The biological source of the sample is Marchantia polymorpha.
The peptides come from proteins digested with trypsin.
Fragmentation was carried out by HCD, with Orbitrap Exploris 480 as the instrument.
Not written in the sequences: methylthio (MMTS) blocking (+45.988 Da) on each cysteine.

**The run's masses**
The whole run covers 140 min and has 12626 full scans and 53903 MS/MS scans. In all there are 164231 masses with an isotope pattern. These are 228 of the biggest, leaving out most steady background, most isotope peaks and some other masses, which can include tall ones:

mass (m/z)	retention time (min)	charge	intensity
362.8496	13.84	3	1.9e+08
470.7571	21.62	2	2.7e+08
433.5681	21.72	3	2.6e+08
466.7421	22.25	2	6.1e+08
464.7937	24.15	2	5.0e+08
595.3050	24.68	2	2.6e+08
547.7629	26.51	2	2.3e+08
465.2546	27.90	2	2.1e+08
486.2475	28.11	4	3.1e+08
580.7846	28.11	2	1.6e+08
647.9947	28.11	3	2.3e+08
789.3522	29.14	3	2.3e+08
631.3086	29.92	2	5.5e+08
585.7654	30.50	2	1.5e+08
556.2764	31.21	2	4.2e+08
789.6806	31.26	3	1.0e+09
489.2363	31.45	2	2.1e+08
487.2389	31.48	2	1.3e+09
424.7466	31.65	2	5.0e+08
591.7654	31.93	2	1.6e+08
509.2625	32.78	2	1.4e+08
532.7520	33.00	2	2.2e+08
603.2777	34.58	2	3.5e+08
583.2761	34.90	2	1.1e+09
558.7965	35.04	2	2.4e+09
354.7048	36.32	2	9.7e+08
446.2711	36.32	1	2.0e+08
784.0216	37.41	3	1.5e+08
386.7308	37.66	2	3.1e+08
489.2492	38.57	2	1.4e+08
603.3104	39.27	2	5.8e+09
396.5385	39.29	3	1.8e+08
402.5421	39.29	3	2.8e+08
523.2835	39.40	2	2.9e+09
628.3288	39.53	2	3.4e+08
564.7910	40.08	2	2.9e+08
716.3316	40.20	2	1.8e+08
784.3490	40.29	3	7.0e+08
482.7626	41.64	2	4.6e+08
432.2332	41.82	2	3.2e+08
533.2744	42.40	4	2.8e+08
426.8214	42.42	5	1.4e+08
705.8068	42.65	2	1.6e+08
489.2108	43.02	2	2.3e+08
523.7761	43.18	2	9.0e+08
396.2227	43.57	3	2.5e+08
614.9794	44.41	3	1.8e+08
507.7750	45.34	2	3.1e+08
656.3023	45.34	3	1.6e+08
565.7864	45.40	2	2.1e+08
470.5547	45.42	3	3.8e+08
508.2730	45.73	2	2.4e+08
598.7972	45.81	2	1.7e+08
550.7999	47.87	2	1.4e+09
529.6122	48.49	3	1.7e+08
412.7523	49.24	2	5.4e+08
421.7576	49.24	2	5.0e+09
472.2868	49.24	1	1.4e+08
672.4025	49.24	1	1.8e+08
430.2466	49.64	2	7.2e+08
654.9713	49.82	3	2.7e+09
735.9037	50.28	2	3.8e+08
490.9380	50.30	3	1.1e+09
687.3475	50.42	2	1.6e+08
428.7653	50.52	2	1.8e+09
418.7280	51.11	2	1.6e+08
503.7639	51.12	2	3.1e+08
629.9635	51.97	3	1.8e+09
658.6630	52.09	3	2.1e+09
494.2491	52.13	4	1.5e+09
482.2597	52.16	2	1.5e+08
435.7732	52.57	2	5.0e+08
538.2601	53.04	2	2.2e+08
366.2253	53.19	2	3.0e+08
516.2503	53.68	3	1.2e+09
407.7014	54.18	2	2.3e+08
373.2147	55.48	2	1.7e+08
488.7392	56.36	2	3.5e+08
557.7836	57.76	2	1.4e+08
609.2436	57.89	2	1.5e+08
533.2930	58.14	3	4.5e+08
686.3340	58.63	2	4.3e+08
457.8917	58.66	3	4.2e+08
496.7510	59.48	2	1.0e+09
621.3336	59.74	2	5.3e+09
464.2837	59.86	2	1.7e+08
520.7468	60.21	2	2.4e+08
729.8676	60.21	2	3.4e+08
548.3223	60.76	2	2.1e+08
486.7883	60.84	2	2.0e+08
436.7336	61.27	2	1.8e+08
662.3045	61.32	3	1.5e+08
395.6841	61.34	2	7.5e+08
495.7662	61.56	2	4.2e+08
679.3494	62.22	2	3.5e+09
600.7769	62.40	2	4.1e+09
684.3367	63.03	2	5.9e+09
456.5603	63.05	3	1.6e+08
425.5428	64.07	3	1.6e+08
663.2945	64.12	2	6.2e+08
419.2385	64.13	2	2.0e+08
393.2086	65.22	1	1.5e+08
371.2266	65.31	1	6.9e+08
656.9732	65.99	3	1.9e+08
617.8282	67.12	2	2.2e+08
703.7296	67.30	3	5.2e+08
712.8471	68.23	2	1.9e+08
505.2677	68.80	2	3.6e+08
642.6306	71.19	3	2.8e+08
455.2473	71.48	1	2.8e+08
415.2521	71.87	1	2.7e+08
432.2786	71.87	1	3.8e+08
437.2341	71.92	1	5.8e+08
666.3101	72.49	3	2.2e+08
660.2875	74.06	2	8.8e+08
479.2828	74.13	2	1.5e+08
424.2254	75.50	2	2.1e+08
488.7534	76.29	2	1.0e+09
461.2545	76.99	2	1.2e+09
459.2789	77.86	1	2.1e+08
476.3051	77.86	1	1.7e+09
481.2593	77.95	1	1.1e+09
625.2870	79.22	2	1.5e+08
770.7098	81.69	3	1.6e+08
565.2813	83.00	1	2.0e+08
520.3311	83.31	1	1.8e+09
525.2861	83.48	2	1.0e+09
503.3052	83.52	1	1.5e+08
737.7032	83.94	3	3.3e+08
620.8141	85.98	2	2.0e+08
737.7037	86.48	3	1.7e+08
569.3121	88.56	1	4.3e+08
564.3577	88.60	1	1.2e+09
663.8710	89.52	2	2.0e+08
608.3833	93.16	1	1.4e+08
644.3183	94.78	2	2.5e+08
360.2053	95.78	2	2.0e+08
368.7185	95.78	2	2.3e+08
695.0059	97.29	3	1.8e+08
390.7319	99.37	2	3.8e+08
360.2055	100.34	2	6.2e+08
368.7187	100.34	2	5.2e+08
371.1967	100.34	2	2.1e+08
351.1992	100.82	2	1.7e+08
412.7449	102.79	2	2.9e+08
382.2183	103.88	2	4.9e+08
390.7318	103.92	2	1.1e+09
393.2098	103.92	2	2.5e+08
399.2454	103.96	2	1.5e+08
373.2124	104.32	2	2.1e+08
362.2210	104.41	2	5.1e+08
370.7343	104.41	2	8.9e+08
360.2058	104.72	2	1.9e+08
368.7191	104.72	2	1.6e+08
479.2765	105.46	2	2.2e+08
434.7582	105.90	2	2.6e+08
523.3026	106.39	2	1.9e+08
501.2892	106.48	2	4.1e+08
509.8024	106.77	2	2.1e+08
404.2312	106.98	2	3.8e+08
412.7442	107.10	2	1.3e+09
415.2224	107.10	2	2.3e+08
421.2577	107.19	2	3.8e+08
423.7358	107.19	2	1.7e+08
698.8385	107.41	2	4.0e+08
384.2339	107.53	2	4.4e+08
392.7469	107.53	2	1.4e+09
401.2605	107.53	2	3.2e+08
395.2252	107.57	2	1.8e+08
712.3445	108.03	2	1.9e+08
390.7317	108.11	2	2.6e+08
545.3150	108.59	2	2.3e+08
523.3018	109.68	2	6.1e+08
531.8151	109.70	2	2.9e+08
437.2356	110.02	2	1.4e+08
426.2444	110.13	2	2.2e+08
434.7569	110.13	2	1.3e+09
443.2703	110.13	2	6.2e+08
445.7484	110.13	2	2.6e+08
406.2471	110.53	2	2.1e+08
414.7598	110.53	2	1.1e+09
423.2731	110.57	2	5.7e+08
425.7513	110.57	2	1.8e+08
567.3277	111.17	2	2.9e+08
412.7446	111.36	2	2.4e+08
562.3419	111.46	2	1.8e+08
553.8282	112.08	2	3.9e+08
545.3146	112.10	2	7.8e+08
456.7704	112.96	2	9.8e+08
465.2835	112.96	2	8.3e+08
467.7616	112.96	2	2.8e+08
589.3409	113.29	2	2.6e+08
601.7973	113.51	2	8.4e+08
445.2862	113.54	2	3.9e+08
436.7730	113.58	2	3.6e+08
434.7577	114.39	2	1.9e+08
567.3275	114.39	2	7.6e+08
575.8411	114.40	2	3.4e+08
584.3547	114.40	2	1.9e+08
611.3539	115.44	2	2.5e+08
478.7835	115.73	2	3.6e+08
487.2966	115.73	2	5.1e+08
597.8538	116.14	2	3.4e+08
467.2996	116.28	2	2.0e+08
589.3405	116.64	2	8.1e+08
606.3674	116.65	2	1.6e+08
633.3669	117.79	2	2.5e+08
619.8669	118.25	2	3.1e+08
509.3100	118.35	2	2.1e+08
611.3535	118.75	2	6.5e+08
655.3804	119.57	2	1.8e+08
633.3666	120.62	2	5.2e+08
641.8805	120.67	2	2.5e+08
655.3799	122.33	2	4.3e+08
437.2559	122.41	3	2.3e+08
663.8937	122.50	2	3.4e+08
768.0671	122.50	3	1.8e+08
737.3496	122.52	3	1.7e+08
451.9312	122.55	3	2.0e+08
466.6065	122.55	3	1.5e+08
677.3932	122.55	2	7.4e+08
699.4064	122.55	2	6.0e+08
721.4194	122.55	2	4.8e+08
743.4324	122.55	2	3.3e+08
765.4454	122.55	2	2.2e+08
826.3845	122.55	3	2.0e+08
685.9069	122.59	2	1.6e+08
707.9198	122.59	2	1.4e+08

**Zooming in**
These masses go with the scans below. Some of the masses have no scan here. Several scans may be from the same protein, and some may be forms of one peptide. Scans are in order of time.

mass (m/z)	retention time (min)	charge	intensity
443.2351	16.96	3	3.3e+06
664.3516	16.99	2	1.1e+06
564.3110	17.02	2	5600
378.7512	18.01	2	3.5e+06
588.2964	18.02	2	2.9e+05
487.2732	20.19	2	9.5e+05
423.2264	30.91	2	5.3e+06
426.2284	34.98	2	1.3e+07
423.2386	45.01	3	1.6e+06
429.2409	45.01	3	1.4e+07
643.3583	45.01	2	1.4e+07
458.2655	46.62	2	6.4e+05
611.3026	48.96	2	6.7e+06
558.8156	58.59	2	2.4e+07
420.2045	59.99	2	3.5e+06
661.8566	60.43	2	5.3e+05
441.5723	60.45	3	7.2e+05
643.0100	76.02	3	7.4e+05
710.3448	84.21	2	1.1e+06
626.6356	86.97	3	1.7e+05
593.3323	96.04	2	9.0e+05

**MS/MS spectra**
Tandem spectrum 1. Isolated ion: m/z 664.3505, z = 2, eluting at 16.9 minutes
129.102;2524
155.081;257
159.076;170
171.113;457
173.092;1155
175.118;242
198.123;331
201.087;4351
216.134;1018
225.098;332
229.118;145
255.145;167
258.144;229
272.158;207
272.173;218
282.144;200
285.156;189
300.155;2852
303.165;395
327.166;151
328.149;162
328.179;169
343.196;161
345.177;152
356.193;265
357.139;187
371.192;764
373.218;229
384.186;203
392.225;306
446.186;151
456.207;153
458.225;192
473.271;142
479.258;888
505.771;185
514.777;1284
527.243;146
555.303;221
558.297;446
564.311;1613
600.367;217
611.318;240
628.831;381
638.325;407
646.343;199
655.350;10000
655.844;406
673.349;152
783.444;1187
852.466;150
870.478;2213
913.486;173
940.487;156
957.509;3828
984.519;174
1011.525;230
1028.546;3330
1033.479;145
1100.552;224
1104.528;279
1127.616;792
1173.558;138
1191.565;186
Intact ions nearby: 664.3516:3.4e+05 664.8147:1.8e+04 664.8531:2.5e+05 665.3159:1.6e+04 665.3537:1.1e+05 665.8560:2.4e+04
Explained peaks: 175.118 is y1 | 272.173 is y2 | 373.218 is y3 | 558.297 is y5 | 655.350 is y6 | 328.179 is y6^2 | 783.444 is y7 | 392.225 is y7^2 | 870.478 is y8 | 957.509 is y9 | 479.258 is y9^2 | 1028.546 is y10 | 514.777 is y10^2 | 1127.616 is y11 | 564.311 is y11^2 | 628.831 is y12^2 | 201.087 is b2 | 300.155 is b3 | 371.192 is b4 | 458.225 is b5 | 673.349 is b7 | 255.145 is y2-17 | 356.193 is y3-17 | 638.325 is y6-17 | 852.466 is y8-18 | 940.487 is y9-17 | 1011.525 is y10-17 | 505.771 is y10-18^2 | 555.303 is y11-18^2 | 282.144 is b3-18 | 527.243 is b6-18 | 173.092 is a2 | 272.158 is a3 | 343.196 is a4 | 155.081 is internal-PG | 159.076 is internal-AS | 171.113 is internal-VA | 198.123 is internal-SK-18 | 216.134 is internal-SK | 229.118 is internal-EV | 258.144 is internal-VAS | 285.156 is internal-SSK-18 | 303.165 is internal-SSK | 327.166 is internal-QTP | 345.177 is internal-VASS | 384.186 is internal-PGQT
Leading candidate: AEVASSKPGQTPR
Chance of being right: 99%
From: Phosphoinositide phospholipase C (AXG93_1293s1010, A0A176WG03)

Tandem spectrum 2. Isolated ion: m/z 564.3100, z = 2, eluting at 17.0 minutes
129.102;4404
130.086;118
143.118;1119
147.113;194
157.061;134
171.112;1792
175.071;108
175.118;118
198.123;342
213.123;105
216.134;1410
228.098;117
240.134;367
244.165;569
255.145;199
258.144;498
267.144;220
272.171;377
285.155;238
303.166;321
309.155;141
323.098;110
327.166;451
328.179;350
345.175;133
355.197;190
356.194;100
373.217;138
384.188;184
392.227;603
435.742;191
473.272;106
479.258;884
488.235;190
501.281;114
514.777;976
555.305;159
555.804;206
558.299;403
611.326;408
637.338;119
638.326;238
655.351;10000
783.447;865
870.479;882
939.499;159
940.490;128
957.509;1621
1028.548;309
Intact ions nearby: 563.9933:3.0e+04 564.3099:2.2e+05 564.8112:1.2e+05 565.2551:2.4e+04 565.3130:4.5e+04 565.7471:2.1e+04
Compared with scan 1, this peptide measures about 200.08 Da lighter. The two peak together, so the shorter may have broken off the longer in the ion source. Recurring here: scan 1's y6^2, y7, y7^2, y8, y9, y9^2, y10 and y10^2. Shifted by that mass: that scan's b4 to 171.112 (b2 here), b5 to 258.144 (b3 here), b7 to 473.272 (b5 here).
Explained peaks: 175.118 is y1 | 272.171 is y2 | 373.217 is y3 | 501.281 is y4 | 558.299 is y5 | 655.351 is y6 | 328.179 is y6^2 | 783.447 is y7 | 392.227 is y7^2 | 870.479 is y8 | 435.742 is y8^2 | 957.509 is y9 | 479.258 is y9^2 | 1028.548 is y10 | 514.777 is y10^2 | 171.112 is b2 | 258.144 is b3 | 345.175 is b4 | 473.272 is b5 | 255.145 is y2-17 | 356.194 is y3-17 | 637.338 is y6-18 | 638.326 is y6-17 | 939.499 is y9-18 | 940.490 is y9-17 | 240.134 is b3-18 | 327.166 is b4-18 | 143.118 is a2 | 555.305 is precursor-18^2 | 157.061 is internal-SS-18 | 175.071 is internal-SS | 198.123 is internal-SK-18 | 216.134 is internal-SK | 285.155 is internal-SSK-18 | 303.166 is internal-SSK | 384.188 is internal-PGQT | 555.804 is precursor-18^2 isotope
Leading candidate: VASSKPGQTPR
Chance of being right: 99%
From: Phosphoinositide phospholipase C (AXG93_1293s1010, A0A176WG03)

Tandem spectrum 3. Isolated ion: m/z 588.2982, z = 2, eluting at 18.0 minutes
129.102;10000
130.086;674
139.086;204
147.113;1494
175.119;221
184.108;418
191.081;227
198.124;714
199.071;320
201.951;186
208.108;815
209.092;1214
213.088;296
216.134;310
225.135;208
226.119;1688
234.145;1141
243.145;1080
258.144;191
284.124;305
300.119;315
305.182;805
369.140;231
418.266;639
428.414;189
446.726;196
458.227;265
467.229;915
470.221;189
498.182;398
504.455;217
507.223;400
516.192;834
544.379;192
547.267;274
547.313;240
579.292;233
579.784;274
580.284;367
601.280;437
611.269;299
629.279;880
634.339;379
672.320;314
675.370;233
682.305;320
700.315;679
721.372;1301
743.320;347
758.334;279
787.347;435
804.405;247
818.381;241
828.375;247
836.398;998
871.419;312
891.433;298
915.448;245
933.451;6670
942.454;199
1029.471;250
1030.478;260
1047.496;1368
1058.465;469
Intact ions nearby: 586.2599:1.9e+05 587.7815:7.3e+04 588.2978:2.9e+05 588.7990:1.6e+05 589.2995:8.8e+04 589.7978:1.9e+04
Explained peaks: 147.113 is y1 | 234.145 is y2 | 305.182 is y3 | 418.266 is y4 | 547.313 is y5 | 634.339 is y6 | 721.372 is y7 | 836.398 is y8 | 933.451 is y9 | 467.229 is y9^2 | 1047.496 is y10 | 243.145 is b2 | 758.334 is b7 | 871.419 is b8 | 942.454 is b9 | 129.102 is y1-18 | 130.086 is y1-17 | 216.134 is y2-18 | 818.381 is y8-18 | 915.448 is y9-18 | 458.227 is y9-18^2 | 1030.478 is y10-17 | 225.135 is b2-18 | 226.119 is b2-17 | 579.292 is precursor-18^2 | 579.784 is precursor-17^2 | 213.088 is internal-PD | 300.119 is internal-PDS | 516.192 is internal-PDSSE | 629.279 is internal-PDSSEL | 580.284 is precursor-17^2 isotope
Leading candidate: KNPDSSELASK
Chance of being right: 99%
From: DUF2828 domain-containing protein (AXG93_4698s1240, A0A176VHT3)

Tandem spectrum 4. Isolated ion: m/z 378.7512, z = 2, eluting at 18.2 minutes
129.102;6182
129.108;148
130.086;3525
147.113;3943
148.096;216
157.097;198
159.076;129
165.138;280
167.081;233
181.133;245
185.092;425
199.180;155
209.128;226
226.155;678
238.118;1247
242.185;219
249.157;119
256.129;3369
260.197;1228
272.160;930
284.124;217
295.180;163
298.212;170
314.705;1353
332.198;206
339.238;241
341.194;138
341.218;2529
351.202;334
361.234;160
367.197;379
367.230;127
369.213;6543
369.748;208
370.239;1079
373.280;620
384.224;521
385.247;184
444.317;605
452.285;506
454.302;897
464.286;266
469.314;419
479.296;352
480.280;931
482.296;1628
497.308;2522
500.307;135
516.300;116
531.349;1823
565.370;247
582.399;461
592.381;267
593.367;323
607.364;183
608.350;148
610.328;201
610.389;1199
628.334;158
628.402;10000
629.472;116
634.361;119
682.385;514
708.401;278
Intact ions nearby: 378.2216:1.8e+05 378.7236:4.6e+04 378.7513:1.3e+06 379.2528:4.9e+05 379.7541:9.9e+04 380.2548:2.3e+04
Explained peaks: 147.113 is y1 | 260.197 is y2 | 373.280 is y3 | 444.317 is y4 | 531.349 is y5 | 628.402 is y6 | 314.705 is y6^2 | 226.155 is b2 | 384.224 is b4 | 497.308 is b5 | 249.157 is b5^2 | 610.389 is b6 | 129.102 is y1-18 | 130.086 is y1-17 | 242.185 is y2-18 | 209.128 is b2-17 | 295.180 is b3-18 | 367.197 is b4-17 | 479.296 is b5-18 | 480.280 is b5-17 | 592.381 is b6-18 | 593.367 is b6-17 | 469.314 is a5 | 582.399 is a6 | 369.748 is precursor-18^2 | 370.239 is precursor-17^2 | 157.097 is internal-PS-28 | 159.076 is internal-SA | 167.081 is internal-PS-18 | 185.092 is internal-PS | 238.118 is internal-PSA-18 | 256.129 is internal-PSA | 272.160 is internal-SAL | 298.212 is internal-ALI | 369.213 is internal-PSAL | 385.247 is internal-SALI | 482.296 is internal-PSALI
Leading candidate: KPSALIK
Chance of being right: 99%
From: Phosphoinositide phospholipase C (AXG93_1293s1010, A0A176WG03)

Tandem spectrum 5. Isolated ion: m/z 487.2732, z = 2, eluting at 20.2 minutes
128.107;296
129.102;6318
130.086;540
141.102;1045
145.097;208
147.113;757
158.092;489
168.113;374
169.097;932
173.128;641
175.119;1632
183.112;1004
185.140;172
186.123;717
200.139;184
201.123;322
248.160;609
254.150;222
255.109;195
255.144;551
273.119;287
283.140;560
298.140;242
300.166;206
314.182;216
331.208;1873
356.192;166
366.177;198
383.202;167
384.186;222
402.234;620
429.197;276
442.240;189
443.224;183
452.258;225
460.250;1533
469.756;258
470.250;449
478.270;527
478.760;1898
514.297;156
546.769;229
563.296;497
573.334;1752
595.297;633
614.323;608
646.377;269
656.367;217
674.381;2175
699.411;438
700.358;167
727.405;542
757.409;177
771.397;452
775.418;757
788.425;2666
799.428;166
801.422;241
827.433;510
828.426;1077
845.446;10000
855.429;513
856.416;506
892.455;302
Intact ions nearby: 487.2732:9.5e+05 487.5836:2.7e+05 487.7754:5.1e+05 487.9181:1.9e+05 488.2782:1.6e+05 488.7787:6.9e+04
Explained peaks: 175.119 is y1 | 331.208 is y3 | 460.250 is y4 | 573.334 is y5 | 674.381 is y6 | 788.425 is y7 | 845.446 is y8 | 186.123 is b2 | 300.166 is b3 | 514.297 is b5 | 700.358 is b7 | 799.428 is b8 | 158.092 is y1-17 | 314.182 is y3-17 | 442.240 is y4-18 | 443.224 is y4-17 | 656.367 is y6-18 | 771.397 is y7-17 | 827.433 is y8-18 | 828.426 is y8-17 | 168.113 is b2-18 | 169.097 is b2-17 | 283.140 is b3-17 | 383.202 is b4-18 | 384.186 is b4-17 | 478.270 is precursor-18^2 | 478.760 is precursor-17^2 | 255.109 is internal-GNT-18 | 273.119 is internal-GNT
Leading candidate: KGNTLEGVR
Chance of being right: 99%
From: Phosphoinositide phospholipase C (AXG93_1293s1010, A0A176WG03)

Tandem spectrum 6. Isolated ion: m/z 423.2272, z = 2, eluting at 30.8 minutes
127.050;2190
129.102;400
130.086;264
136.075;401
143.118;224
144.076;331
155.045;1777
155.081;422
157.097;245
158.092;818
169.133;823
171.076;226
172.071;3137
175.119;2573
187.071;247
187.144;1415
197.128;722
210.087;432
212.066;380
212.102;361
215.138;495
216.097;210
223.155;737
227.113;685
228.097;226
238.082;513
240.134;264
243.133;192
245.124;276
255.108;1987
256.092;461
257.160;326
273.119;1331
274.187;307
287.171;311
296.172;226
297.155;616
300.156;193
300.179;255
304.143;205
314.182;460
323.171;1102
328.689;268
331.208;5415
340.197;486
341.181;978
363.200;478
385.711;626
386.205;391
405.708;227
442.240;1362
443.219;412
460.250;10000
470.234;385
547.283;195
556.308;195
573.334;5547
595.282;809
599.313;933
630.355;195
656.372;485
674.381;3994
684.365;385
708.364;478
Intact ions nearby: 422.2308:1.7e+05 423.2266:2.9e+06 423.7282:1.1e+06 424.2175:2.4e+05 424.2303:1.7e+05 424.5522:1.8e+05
Relative to scan 5, this peptide measures about 128.09 Da lighter. Recurring here: that scan's y1, y3, y4, y5 and y6. Moved by the same mass: scan 5's b3 to 172.071 (b2 here), b5 to 386.205 (b4 here).
Explained peaks: 175.119 is y1 | 274.187 is y2 | 331.208 is y3 | 460.250 is y4 | 573.334 is y5 | 287.171 is y5^2 | 674.381 is y6 | 172.071 is b2 | 273.119 is b3 | 386.205 is b4 | 158.092 is y1-17 | 257.160 is y2-17 | 314.182 is y3-17 | 442.240 is y4-18 | 443.219 is y4-17 | 556.308 is y5-17 | 656.372 is y6-18 | 328.689 is y6-18^2 | 385.711 is y7-18^2 | 155.045 is b2-17 | 255.108 is b3-18 | 256.092 is b3-17 | 144.076 is a2 | 245.124 is a3 | 129.102 is internal-GV-28 | 157.097 is internal-GV | 187.071 is internal-EG | 187.144 is internal-TL-28 | 197.128 is internal-TL-18 | 215.138 is internal-TL | 216.097 is internal-NT | 243.133 is internal-LE | 300.156 is internal-LEG
Leading candidate: GNTLEGVR
Chance of being right: 99%
From: Phosphoinositide phospholipase C (AXG93_1293s1010, A0A176WG03)

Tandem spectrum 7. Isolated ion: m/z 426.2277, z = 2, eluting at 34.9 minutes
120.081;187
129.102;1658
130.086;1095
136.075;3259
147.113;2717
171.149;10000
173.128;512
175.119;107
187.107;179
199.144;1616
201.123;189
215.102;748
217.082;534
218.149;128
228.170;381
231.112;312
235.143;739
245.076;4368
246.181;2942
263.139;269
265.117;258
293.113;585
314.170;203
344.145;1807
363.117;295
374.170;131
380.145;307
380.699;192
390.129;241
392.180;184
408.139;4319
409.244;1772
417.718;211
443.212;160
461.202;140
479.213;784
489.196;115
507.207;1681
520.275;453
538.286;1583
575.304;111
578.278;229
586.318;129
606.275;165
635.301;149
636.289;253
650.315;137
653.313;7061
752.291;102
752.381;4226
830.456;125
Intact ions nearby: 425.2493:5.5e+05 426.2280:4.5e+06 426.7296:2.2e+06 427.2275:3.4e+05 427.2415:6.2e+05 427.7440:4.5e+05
Explained peaks: 147.113 is y1 | 246.181 is y2 | 409.244 is y3 | 538.286 is y4 | 653.313 is y5 | 752.381 is y6 | 199.144 is b2 | 314.170 is b3 | 443.212 is b4 | 606.275 is b5 | 129.102 is y1-18 | 130.086 is y1-17 | 228.170 is y2-18 | 520.275 is y4-18 | 635.301 is y5-18 | 636.289 is y5-17 | 171.149 is a2 | 578.278 is a5 | 417.718 is precursor-17^2 | 187.107 is internal-VD-28 | 215.102 is internal-VD | 217.082 is internal-DE-28 | 235.143 is internal-YV-28 | 245.076 is internal-DE | 263.139 is internal-YV | 265.117 is internal-EY-28 | 293.113 is internal-EY | 344.145 is internal-VDE | 374.170 is internal-EYV-18 | 390.129 is internal-DEY-18 | 392.180 is internal-EYV | 408.139 is internal-DEY | 507.207 is internal-VDEY | 136.075 is immonium Y
Leading candidate: VVDEYVK
Chance of being right: 99%
From: Phosphoinositide phospholipase C (AXG93_1293s1010, A0A176WG03)

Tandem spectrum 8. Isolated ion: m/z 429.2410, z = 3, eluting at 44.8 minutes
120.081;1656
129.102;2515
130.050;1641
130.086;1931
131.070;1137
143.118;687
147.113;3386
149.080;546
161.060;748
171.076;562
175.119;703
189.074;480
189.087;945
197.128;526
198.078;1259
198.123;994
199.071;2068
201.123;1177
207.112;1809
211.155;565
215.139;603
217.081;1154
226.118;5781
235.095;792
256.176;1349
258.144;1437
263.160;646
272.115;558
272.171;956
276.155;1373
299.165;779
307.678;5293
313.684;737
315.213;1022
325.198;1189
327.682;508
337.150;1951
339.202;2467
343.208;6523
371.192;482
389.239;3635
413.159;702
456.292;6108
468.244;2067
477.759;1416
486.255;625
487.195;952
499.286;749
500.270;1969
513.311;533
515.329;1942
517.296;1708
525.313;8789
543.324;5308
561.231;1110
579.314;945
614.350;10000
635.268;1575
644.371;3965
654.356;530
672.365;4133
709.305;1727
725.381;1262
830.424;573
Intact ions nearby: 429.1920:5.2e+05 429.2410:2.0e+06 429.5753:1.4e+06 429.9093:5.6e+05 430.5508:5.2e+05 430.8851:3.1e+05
Explained peaks: 147.113 is y1 | 276.155 is y2 | 389.239 is y3 | 517.296 is y4 | 614.350 is y5 | 307.678 is y5^2 | 830.424 is y7 | 256.176 is b2 | 343.208 is b3 | 456.292 is b4 | 543.324 is b5 | 672.365 is b6 | 129.102 is y1-18 | 130.086 is y1-17 | 258.144 is y2-18 | 499.286 is y4-18 | 500.270 is y4-17 | 299.165 is y5-17^2 | 725.381 is y6-18 | 120.081 is b2-17^2 | 325.198 is b3-18 | 525.313 is b5-18 | 263.160 is b5-18^2 | 654.356 is b6-18 | 327.682 is b6-18^2 | 315.213 is a3 | 515.329 is a5 | 644.371 is a6 | 189.087 is internal-SE-28 | 198.123 is internal-PQ-28 | 199.071 is internal-SE-18 | 201.123 is internal-SL | 217.081 is internal-SE | 226.118 is internal-PQ | 339.202 is internal-PQL | 371.192 is internal-QLE | 468.244 is internal-EPQL
Leading candidate: RVSLSEPQLEK
Chance of being right: 99%
From: Phosphoinositide phospholipase C (AXG93_1293s1010, A0A176WG03)

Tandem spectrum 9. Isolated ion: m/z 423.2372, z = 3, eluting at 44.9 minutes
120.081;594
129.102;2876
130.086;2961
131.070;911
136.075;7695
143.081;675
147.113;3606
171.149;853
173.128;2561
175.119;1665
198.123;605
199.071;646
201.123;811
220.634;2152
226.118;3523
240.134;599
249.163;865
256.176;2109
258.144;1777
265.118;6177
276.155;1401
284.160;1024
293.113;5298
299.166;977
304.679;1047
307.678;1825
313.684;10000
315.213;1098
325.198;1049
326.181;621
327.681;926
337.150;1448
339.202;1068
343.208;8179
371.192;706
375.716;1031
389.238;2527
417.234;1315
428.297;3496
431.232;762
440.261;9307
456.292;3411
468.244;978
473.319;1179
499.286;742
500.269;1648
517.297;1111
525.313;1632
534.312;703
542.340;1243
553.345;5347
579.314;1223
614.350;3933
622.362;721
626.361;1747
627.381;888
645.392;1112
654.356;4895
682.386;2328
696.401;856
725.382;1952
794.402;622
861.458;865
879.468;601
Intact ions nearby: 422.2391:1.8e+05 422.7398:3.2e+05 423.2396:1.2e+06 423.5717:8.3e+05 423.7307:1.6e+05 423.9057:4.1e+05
Against scan 8, this peptide measures about 18.01 Da lighter. Shared peaks include scan 8's b3, b4, y1, y2, y3, y4, y5 and y5^2. Shifted by that mass: scan 8's b5 to 525.313, b6 to 654.356.
Explained peaks: 147.113 is y1 | 276.155 is y2 | 389.238 is y3 | 517.297 is y4 | 614.350 is y5 | 307.678 is y5^2 | 256.176 is b2 | 343.208 is b3 | 456.292 is b4 | 525.313 is b5 | 654.356 is b6 | 327.681 is b6^2 | 879.468 is b8 | 129.102 is y1-18 | 130.086 is y1-17 | 258.144 is y2-18 | 499.286 is y4-18 | 500.269 is y4-17 | 299.166 is y5-17^2 | 725.382 is y6-18 | 794.402 is y7-18 | 120.081 is b2-17^2 | 325.198 is b3-18 | 326.181 is b3-17 | 861.458 is b8-18 | 431.232 is b8-18^2 | 315.213 is a3 | 428.297 is a4 | 626.361 is a6 | 417.234 is precursor-18^3 | 339.202 is internal-PQL | 371.192 is internal-QLE | 468.244 is internal-EPQL
Leading candidate: RVSLS(-18.01)EPQLEK
Chance of being right: 75%
Runners-up: RVSLSE(-18.01)PQLEK (confidence 15%)
The peaks do not settle the modification site.
From: Phosphoinositide phospholipase C (AXG93_1293s1010, A0A176WG03)

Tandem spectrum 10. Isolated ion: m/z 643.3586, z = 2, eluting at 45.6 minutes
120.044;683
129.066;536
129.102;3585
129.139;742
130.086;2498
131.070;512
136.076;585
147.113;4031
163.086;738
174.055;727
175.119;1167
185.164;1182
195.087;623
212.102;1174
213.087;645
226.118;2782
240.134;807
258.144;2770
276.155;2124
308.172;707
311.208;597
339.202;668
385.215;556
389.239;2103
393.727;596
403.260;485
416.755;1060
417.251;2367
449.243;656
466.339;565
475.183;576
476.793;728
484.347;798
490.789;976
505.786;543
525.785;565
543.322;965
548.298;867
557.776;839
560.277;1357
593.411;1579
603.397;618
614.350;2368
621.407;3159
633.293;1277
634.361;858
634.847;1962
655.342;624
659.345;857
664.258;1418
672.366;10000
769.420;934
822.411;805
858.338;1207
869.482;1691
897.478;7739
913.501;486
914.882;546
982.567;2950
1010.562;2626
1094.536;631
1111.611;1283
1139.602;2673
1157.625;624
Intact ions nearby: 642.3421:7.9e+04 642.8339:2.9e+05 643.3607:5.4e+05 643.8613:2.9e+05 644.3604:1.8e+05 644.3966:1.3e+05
Same neutral mass as scan 8, at another charge. Shared peaks include that scan's b5, b6, y1, y2, y3 and y5.
Explained peaks: 147.113 is y1 | 276.155 is y2 | 389.239 is y3 | 614.350 is y5 | 543.322 is b5 | 672.366 is b6 | 769.420 is b7 | 385.215 is b7^2 | 897.478 is b8 | 449.243 is b8^2 | 1010.562 is b9 | 505.786 is b9^2 | 1139.602 is b10 | 129.102 is y1-18 | 130.086 is y1-17 | 258.144 is y2-18 | 655.342 is b6-17 | 869.482 is a8 | 982.567 is a9 | 1111.611 is a10 | 634.847 is precursor-17^2 | 226.118 is internal-PQ | 339.202 is internal-PQL
Leading candidate: RVSLSEPQLEK
Chance of being right: 99%
From: Phosphoinositide phospholipase C (AXG93_1293s1010, A0A176WG03)

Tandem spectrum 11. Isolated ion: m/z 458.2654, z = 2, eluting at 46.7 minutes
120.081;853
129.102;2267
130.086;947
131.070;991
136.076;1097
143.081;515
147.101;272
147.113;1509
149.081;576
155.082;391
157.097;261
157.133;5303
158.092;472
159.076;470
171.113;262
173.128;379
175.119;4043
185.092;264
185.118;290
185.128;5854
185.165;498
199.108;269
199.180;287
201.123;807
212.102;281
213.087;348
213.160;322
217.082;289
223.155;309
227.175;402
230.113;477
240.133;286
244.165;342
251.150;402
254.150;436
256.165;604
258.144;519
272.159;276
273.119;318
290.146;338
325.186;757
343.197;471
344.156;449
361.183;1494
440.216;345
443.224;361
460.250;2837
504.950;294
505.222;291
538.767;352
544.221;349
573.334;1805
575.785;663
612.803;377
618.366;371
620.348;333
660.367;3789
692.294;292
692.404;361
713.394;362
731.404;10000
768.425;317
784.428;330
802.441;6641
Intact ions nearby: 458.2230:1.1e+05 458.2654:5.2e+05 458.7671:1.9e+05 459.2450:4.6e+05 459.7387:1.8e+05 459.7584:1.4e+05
Explained peaks: 175.119 is y1 | 290.146 is y2 | 361.183 is y3 | 460.250 is y4 | 573.334 is y5 | 660.367 is y6 | 731.404 is y7 | 802.441 is y8 | 185.128 is b2 | 256.165 is b3 | 343.197 is b4 | 158.092 is y1-17 | 273.119 is y2-17 | 344.156 is y3-17 | 443.224 is y4-17 | 713.394 is y7-18 | 784.428 is y8-18 | 325.186 is b4-18 | 157.133 is a2 | 143.081 is internal-AA | 159.076 is internal-AS | 171.113 is internal-VA | 173.128 is internal-SL-28 | 185.165 is internal-LV-28 | 201.123 is internal-SL | 212.102 is internal-AAS-18 | 213.160 is internal-LV | 230.113 is internal-AAS | 254.150 is internal-ASL-18 | 272.159 is internal-ASL
Leading candidate: IAASLVADR
Chance of being right: 99%
From: DUF2828 domain-containing protein (AXG93_4698s1240, A0A176VHT3)

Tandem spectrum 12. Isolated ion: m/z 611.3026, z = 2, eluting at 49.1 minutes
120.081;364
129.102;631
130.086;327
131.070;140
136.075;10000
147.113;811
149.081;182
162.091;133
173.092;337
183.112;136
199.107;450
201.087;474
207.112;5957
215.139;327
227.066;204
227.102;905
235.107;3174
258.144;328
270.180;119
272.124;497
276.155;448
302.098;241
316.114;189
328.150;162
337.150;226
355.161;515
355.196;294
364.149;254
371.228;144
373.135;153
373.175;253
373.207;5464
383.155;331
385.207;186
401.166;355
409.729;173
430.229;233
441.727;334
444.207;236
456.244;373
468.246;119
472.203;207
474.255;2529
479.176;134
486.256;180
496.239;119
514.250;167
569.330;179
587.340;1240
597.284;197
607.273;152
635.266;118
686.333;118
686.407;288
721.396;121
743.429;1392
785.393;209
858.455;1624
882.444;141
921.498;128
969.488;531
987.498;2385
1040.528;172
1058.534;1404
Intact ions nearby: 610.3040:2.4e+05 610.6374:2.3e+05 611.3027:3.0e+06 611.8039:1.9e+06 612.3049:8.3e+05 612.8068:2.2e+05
Explained peaks: 147.113 is y1 | 276.155 is y2 | 373.207 is y3 | 474.255 is y4 | 587.340 is y5 | 686.407 is y6 | 743.429 is y7 | 858.455 is y8 | 987.498 is y9 | 1058.534 is y10 | 235.107 is b2 | 364.149 is b3 | 479.176 is b4 | 635.266 is b6 | 129.102 is y1-18 | 130.086 is y1-17 | 258.144 is y2-18 | 355.196 is y3-18 | 456.244 is y4-18 | 569.330 is y5-18 | 969.488 is y9-18 | 1040.528 is y10-18 | 207.112 is a2 | 607.273 is a6 | 173.092 is internal-AE-28 | 199.107 is internal-TP | 201.087 is internal-AE | 215.139 is internal-IT | 227.102 is internal-PE | 270.180 is internal-GVI | 272.124 is internal-N(+0.98)GV | 302.098 is internal-EN(+0.98)G | 316.114 is internal-AEN(+0.98) | 328.150 is internal-TPE | 371.228 is internal-GVIT | 373.135 is internal-AEN(+0.98)G | 385.207 is internal-N(+0.98)GVI | 401.166 is internal-EN(+0.98)GV | 136.075 is immonium Y
Leading candidate: YAEN(+0.98)GVITPEK
Chance of being right: 99%
From: Phosphoinositide phospholipase C (AXG93_1293s1010, A0A176WG03)

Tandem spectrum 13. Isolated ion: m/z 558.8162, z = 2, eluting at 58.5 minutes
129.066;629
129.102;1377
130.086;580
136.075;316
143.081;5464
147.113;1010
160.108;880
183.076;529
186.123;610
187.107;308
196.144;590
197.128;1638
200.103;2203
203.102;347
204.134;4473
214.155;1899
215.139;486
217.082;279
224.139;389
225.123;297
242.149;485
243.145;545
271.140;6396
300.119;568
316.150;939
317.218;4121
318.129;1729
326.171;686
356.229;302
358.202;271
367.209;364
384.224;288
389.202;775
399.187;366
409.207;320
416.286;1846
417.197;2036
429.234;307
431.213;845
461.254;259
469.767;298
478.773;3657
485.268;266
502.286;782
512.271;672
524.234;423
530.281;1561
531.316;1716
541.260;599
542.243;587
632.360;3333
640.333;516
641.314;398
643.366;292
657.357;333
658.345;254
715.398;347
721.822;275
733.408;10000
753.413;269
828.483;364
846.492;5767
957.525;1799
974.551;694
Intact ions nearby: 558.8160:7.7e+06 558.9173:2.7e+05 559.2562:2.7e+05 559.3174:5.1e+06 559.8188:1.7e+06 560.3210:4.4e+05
Explained peaks: 147.113 is y1 | 204.134 is y2 | 317.218 is y3 | 416.286 is y4 | 531.316 is y5 | 632.360 is y6 | 733.408 is y7 | 367.209 is y7^2 | 846.492 is y8 | 974.551 is y9 | 143.081 is b2 | 271.140 is b3 | 384.224 is b4 | 485.268 is b5 | 129.102 is y1-18 | 130.086 is y1-17 | 186.123 is y2-18 | 187.107 is y2-17 | 715.398 is y7-18 | 358.202 is y7-18^2 | 828.483 is y8-18 | 957.525 is y9-17 | 478.773 is y9-18^2 | 243.145 is a3 | 356.229 is a4 | 197.128 is internal-IT-18 | 200.103 is internal-AQ | 203.102 is internal-TT | 214.155 is internal-QI-28 | 215.139 is internal-IT | 217.082 is internal-TD | 242.149 is internal-QI | 300.119 is internal-TTD-18 | 316.150 is internal-TDV | 318.129 is internal-TTD | 417.197 is internal-TTDV | 429.234 is internal-TDVL | 431.213 is internal-ITTD
Leading candidate: AAQITTDVLGK
Chance of being right: 99%
From: Phosphoinositide phospholipase C (AXG93_1293s1010, A0A176WG03)

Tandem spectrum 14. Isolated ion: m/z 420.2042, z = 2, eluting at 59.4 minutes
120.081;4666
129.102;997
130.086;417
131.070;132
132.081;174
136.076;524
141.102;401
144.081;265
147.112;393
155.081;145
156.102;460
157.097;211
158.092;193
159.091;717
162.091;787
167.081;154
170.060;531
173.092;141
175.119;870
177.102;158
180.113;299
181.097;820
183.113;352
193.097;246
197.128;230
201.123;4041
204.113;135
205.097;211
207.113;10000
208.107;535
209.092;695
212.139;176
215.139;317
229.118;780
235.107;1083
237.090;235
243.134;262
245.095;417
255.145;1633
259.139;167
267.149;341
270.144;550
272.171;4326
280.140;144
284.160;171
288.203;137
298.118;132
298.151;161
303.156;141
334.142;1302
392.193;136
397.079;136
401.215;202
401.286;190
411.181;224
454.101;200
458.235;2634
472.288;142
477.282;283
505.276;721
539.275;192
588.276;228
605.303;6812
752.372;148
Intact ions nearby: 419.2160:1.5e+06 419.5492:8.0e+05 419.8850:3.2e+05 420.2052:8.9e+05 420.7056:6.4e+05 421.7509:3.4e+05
Explained peaks: 175.119 is y1 | 272.171 is y2 | 401.215 is y3 | 458.235 is y4 | 605.303 is y5 | 303.156 is y5^2 | 752.372 is y6 | 235.107 is b2 | 158.092 is y1-17 | 255.145 is y2-17 | 588.276 is y5-17 | 207.113 is a2 | 177.102 is internal-FG-28 | 205.097 is internal-FG | 334.142 is internal-FGE | 120.081 is immonium F
Leading candidate: SFFGEPR
Chance of being right: 99%
From: Phosphoinositide phospholipase C (AXG93_1293s1010, A0A176WG03)

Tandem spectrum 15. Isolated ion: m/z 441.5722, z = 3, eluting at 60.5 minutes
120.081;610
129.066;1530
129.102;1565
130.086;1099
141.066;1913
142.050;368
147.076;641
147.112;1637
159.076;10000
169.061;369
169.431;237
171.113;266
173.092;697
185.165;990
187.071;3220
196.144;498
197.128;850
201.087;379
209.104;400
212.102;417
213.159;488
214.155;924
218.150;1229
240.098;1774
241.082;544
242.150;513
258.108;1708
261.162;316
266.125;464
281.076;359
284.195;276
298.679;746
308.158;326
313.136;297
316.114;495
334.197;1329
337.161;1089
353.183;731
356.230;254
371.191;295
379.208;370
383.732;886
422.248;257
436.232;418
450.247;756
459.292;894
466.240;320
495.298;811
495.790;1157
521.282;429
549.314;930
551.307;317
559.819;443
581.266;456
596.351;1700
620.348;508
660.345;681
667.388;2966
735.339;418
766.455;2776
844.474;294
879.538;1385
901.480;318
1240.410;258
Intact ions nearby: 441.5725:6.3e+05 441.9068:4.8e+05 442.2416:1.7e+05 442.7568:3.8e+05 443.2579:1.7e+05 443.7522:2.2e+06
Explained peaks: 147.112 is y1 | 218.150 is y2 | 459.292 is y4 | 596.351 is y5 | 298.679 is y5^2 | 667.388 is y6 | 334.197 is y6^2 | 766.455 is y7 | 383.732 is y7^2 | 879.538 is y8 | 187.071 is b2 | 316.114 is b3 | 129.102 is y1-18 | 130.086 is y1-17 | 495.790 is y9-17^2 | 559.819 is y10-18^2 | 169.061 is b2-18 | 159.076 is a2 | 171.113 is internal-VA | 173.092 is internal-AE-28 | 185.165 is internal-IV-28 | 201.087 is internal-AE | 209.104 is internal-AH | 213.159 is internal-IV | 214.155 is internal-QI-28 | 240.098 is internal-EQ-18 | 242.150 is internal-QI | 258.108 is internal-EQ | 266.125 is internal-HQ | 284.195 is internal-IVA | 337.161 is internal-AHQ | 353.183 is internal-EQI-18 | 371.191 is internal-EQI | 379.208 is internal-HQL | 436.232 is internal-VAHQ | 450.247 is internal-AHQL
Leading candidate: DAEQIVAHQLAK
Chance of being right: 99%
From: Phosphoinositide phospholipase C (AXG93_1293s1010, A0A176WG03)

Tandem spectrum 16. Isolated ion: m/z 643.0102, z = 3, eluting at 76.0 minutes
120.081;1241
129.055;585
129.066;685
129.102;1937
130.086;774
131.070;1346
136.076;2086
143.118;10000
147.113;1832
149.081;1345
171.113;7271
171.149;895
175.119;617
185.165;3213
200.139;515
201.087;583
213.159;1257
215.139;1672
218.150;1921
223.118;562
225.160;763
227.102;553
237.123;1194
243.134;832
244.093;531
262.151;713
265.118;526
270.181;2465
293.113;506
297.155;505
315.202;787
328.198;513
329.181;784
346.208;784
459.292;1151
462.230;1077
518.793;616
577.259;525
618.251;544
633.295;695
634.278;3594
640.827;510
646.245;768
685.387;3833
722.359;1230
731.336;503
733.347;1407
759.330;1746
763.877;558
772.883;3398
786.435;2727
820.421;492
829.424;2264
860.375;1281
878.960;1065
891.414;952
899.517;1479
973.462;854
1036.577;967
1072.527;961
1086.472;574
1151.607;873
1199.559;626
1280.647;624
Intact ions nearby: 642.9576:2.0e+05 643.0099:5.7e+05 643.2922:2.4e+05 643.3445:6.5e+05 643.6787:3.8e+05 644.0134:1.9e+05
Explained peaks: 147.113 is y1 | 218.150 is y2 | 346.208 is y3 | 459.292 is y4 | 685.387 is y6 | 786.435 is y7 | 899.517 is y8 | 1036.577 is y9 | 518.793 is y9^2 | 1151.607 is y10 | 1280.647 is y11 | 640.827 is y11^2 | 722.359 is y12^2 | 772.883 is y13^2 | 829.424 is y14^2 | 878.960 is y15^2 | 171.113 is b2 | 270.181 is b3 | 129.102 is y1-18 | 130.086 is y1-17 | 200.139 is y2-18 | 328.198 is y3-18 | 329.181 is y3-17 | 763.877 is y13-18^2 | 820.421 is y14-18^2 | 143.118 is a2 | 185.165 is internal-VI-28 | 213.159 is internal-VI | 215.139 is internal-IT | 227.102 is internal-PE | 237.123 is internal-TY-28 | 243.134 is internal-EL | 265.118 is internal-TY | 293.113 is internal-YE | 136.076 is immonium Y
Leading candidate: AVVITYEDHLTPELQAK
Chance of being right: 99%
From: Phosphoinositide phospholipase C (AXG93_1293s1010, A0A176WG03)

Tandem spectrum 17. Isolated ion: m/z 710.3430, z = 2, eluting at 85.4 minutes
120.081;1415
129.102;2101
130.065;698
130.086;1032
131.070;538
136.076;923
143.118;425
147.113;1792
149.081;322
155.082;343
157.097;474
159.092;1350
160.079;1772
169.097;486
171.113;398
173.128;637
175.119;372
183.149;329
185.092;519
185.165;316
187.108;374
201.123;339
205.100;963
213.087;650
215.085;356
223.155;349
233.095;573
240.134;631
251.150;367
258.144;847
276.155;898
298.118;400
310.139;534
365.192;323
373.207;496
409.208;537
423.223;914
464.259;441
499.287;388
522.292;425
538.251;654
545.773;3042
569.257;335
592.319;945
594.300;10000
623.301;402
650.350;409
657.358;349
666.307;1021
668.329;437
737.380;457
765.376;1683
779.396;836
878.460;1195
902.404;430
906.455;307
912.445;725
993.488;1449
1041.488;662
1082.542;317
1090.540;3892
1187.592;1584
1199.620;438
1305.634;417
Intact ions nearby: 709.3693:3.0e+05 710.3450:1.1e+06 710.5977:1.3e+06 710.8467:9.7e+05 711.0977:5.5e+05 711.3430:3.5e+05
Explained peaks: 147.113 is y1 | 276.155 is y2 | 423.223 is y3 | 522.292 is y4 | 650.350 is y5 | 779.396 is y6 | 878.460 is y7 | 993.488 is y8 | 1090.540 is y9 | 545.773 is y9^2 | 1187.592 is y10 | 594.300 is y10^2 | 233.095 is b2 | 129.102 is y1-18 | 130.086 is y1-17 | 258.144 is y2-18 | 215.085 is b2-18 | 205.100 is a2 | 185.092 is internal-PD-28 | 213.087 is internal-PD | 310.139 is internal-PPD | 409.208 is internal-PPDV | 538.251 is internal-PPDVE | 569.257 is internal-PDVEQ | 666.307 is internal-PPDVEQ | 120.081 is immonium F
Leading candidate: MTPPDVEQVFEK
Chance of being right: 99%
From: Phosphoinositide phospholipase C (AXG93_1293s1010, A0A176WG03)

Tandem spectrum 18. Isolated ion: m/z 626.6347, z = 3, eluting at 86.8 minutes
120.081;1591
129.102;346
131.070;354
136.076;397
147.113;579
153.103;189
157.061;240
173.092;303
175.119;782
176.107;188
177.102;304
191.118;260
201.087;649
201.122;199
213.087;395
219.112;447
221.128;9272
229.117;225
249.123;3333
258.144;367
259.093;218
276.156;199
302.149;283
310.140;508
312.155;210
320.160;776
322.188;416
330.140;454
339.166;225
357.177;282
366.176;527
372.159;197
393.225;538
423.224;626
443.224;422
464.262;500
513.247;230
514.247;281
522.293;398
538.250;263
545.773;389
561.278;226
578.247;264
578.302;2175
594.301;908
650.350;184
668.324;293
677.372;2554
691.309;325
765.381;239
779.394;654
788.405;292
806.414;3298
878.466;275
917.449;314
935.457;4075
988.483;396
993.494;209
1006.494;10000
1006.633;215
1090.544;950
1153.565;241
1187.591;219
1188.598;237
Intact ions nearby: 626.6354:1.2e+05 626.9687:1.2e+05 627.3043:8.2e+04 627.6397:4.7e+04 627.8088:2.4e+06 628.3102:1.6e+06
Against scan 17, this peptide measures about 458.21 Da heavier. The peaks in common include scan 17's y5, y6, y7, y8, y9, y9^2, y10 and y10^2. Shifted by that mass: scan 17's b2 to 691.309 (b6 here).
Explained peaks: 147.113 is y1 | 276.156 is y2 | 423.224 is y3 | 522.293 is y4 | 650.350 is y5 | 779.394 is y6 | 878.466 is y7 | 993.494 is y8 | 1090.544 is y9 | 545.773 is y9^2 | 1187.591 is y10 | 594.301 is y10^2 | 330.140 is b3 | 443.224 is b4 | 691.309 is b6 | 129.102 is y1-18 | 258.144 is y2-18 | 302.149 is a3 | 120.081 is immonium F | 1188.598 is y10 isotope
Leading candidate: SNQLM(+15.99)TPPDVEQVFEK
Chance of being right: 99%
From: Phosphoinositide phospholipase C (AXG93_1293s1010, A0A176WG03)

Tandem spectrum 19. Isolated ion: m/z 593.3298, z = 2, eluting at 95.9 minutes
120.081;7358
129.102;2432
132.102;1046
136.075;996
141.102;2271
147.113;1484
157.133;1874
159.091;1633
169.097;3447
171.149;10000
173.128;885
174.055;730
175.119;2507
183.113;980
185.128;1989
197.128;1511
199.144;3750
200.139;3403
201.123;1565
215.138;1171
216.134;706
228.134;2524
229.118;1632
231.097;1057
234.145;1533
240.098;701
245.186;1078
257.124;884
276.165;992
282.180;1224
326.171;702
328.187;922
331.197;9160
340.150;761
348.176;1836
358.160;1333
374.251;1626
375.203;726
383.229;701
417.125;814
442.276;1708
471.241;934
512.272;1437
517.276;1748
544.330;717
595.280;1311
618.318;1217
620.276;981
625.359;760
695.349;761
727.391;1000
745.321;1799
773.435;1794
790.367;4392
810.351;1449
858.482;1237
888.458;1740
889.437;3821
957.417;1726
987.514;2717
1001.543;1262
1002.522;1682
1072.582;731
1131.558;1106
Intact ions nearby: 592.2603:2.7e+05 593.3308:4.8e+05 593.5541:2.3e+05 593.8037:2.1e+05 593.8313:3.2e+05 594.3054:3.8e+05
Explained peaks: 147.113 is y1 | 234.145 is y2 | 331.197 is y3 | 517.276 is y4 | 987.514 is y8 | 199.144 is b2 | 328.187 is b3 | 129.102 is y1-18 | 216.134 is y2-18 | 171.149 is a2 | 340.150 is internal-ELD-18 | 358.160 is internal-ELD | 471.241 is internal-ELDL | 159.091 is immonium W
Leading candidate: VVELDLWPSK
Chance of being right: 99%
From: Phosphoinositide phospholipase C (AXG93_1293s1010, A0A176WG03)

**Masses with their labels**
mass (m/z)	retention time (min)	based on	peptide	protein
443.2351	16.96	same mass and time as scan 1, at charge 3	AEVASSKPGQTPR	Phosphoinositide phospholipase C (A0A176WG03)
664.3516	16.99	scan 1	AEVASSKPGQTPR	Phosphoinositide phospholipase C (A0A176WG03)
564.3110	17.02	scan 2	VASSKPGQTPR	Phosphoinositide phospholipase C (A0A176WG03)
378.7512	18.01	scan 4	KPSALIK	Phosphoinositide phospholipase C (A0A176WG03)
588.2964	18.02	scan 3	KNPDSSELASK	DUF2828 domain-containing protein (A0A176VHT3)
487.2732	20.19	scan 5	KGNTLEGVR	Phosphoinositide phospholipase C (A0A176WG03)
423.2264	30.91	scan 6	GNTLEGVR	Phosphoinositide phospholipase C (A0A176WG03)
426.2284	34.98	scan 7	VVDEYVK	Phosphoinositide phospholipase C (A0A176WG03)
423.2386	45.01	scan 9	RVSLS(-18.01)EPQLEK (site uncertain)	Phosphoinositide phospholipase C (A0A176WG03)
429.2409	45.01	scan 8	RVSLSEPQLEK	Phosphoinositide phospholipase C (A0A176WG03)
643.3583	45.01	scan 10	RVSLSEPQLEK	Phosphoinositide phospholipase C (A0A176WG03)
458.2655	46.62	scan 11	IAASLVADR	DUF2828 domain-containing protein (A0A176VHT3)
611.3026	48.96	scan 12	YAEN(+0.98)GVITPEK	Phosphoinositide phospholipase C (A0A176WG03)
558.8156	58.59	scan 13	AAQITTDVLGK	Phosphoinositide phospholipase C (A0A176WG03)
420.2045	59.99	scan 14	SFFGEPR	Phosphoinositide phospholipase C (A0A176WG03)
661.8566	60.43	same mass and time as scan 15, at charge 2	DAEQIVAHQLAK	Phosphoinositide phospholipase C (A0A176WG03)
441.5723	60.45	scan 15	DAEQIVAHQLAK	Phosphoinositide phospholipase C (A0A176WG03)
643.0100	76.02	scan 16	AVVITYEDHLTPELQAK	Phosphoinositide phospholipase C (A0A176WG03)
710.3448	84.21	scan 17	MTPPDVEQVFEK	Phosphoinositide phospholipase C (A0A176WG03)
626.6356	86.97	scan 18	SNQLM(+15.99)TPPDVEQVFEK	Phosphoinositide phospholipase C (A0A176WG03)
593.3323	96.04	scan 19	VVELDLWPSK	Phosphoinositide phospholipase C (A0A176WG03)

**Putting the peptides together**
- Scans 1, 2, 4, 5, 6, 7, 8, 9, 10, 12, 13, 14, 15, 16, 17, 18 and 19: 15 peptides of Phosphoinositide phospholipase C (AXG93_1293s1010, A0A176WG03). These scans cover residues 25-51, 69-80, 159-168, 205-232, 287-306, 383-400, 405-411 and 639-647 of its 661 residues.
- Scans 3 and 11: 2 peptides of DUF2828 domain-containing protein (AXG93_4698s1240, A0A176VHT3). These scans cover residues 242-252 and 293-301 of its 725 residues.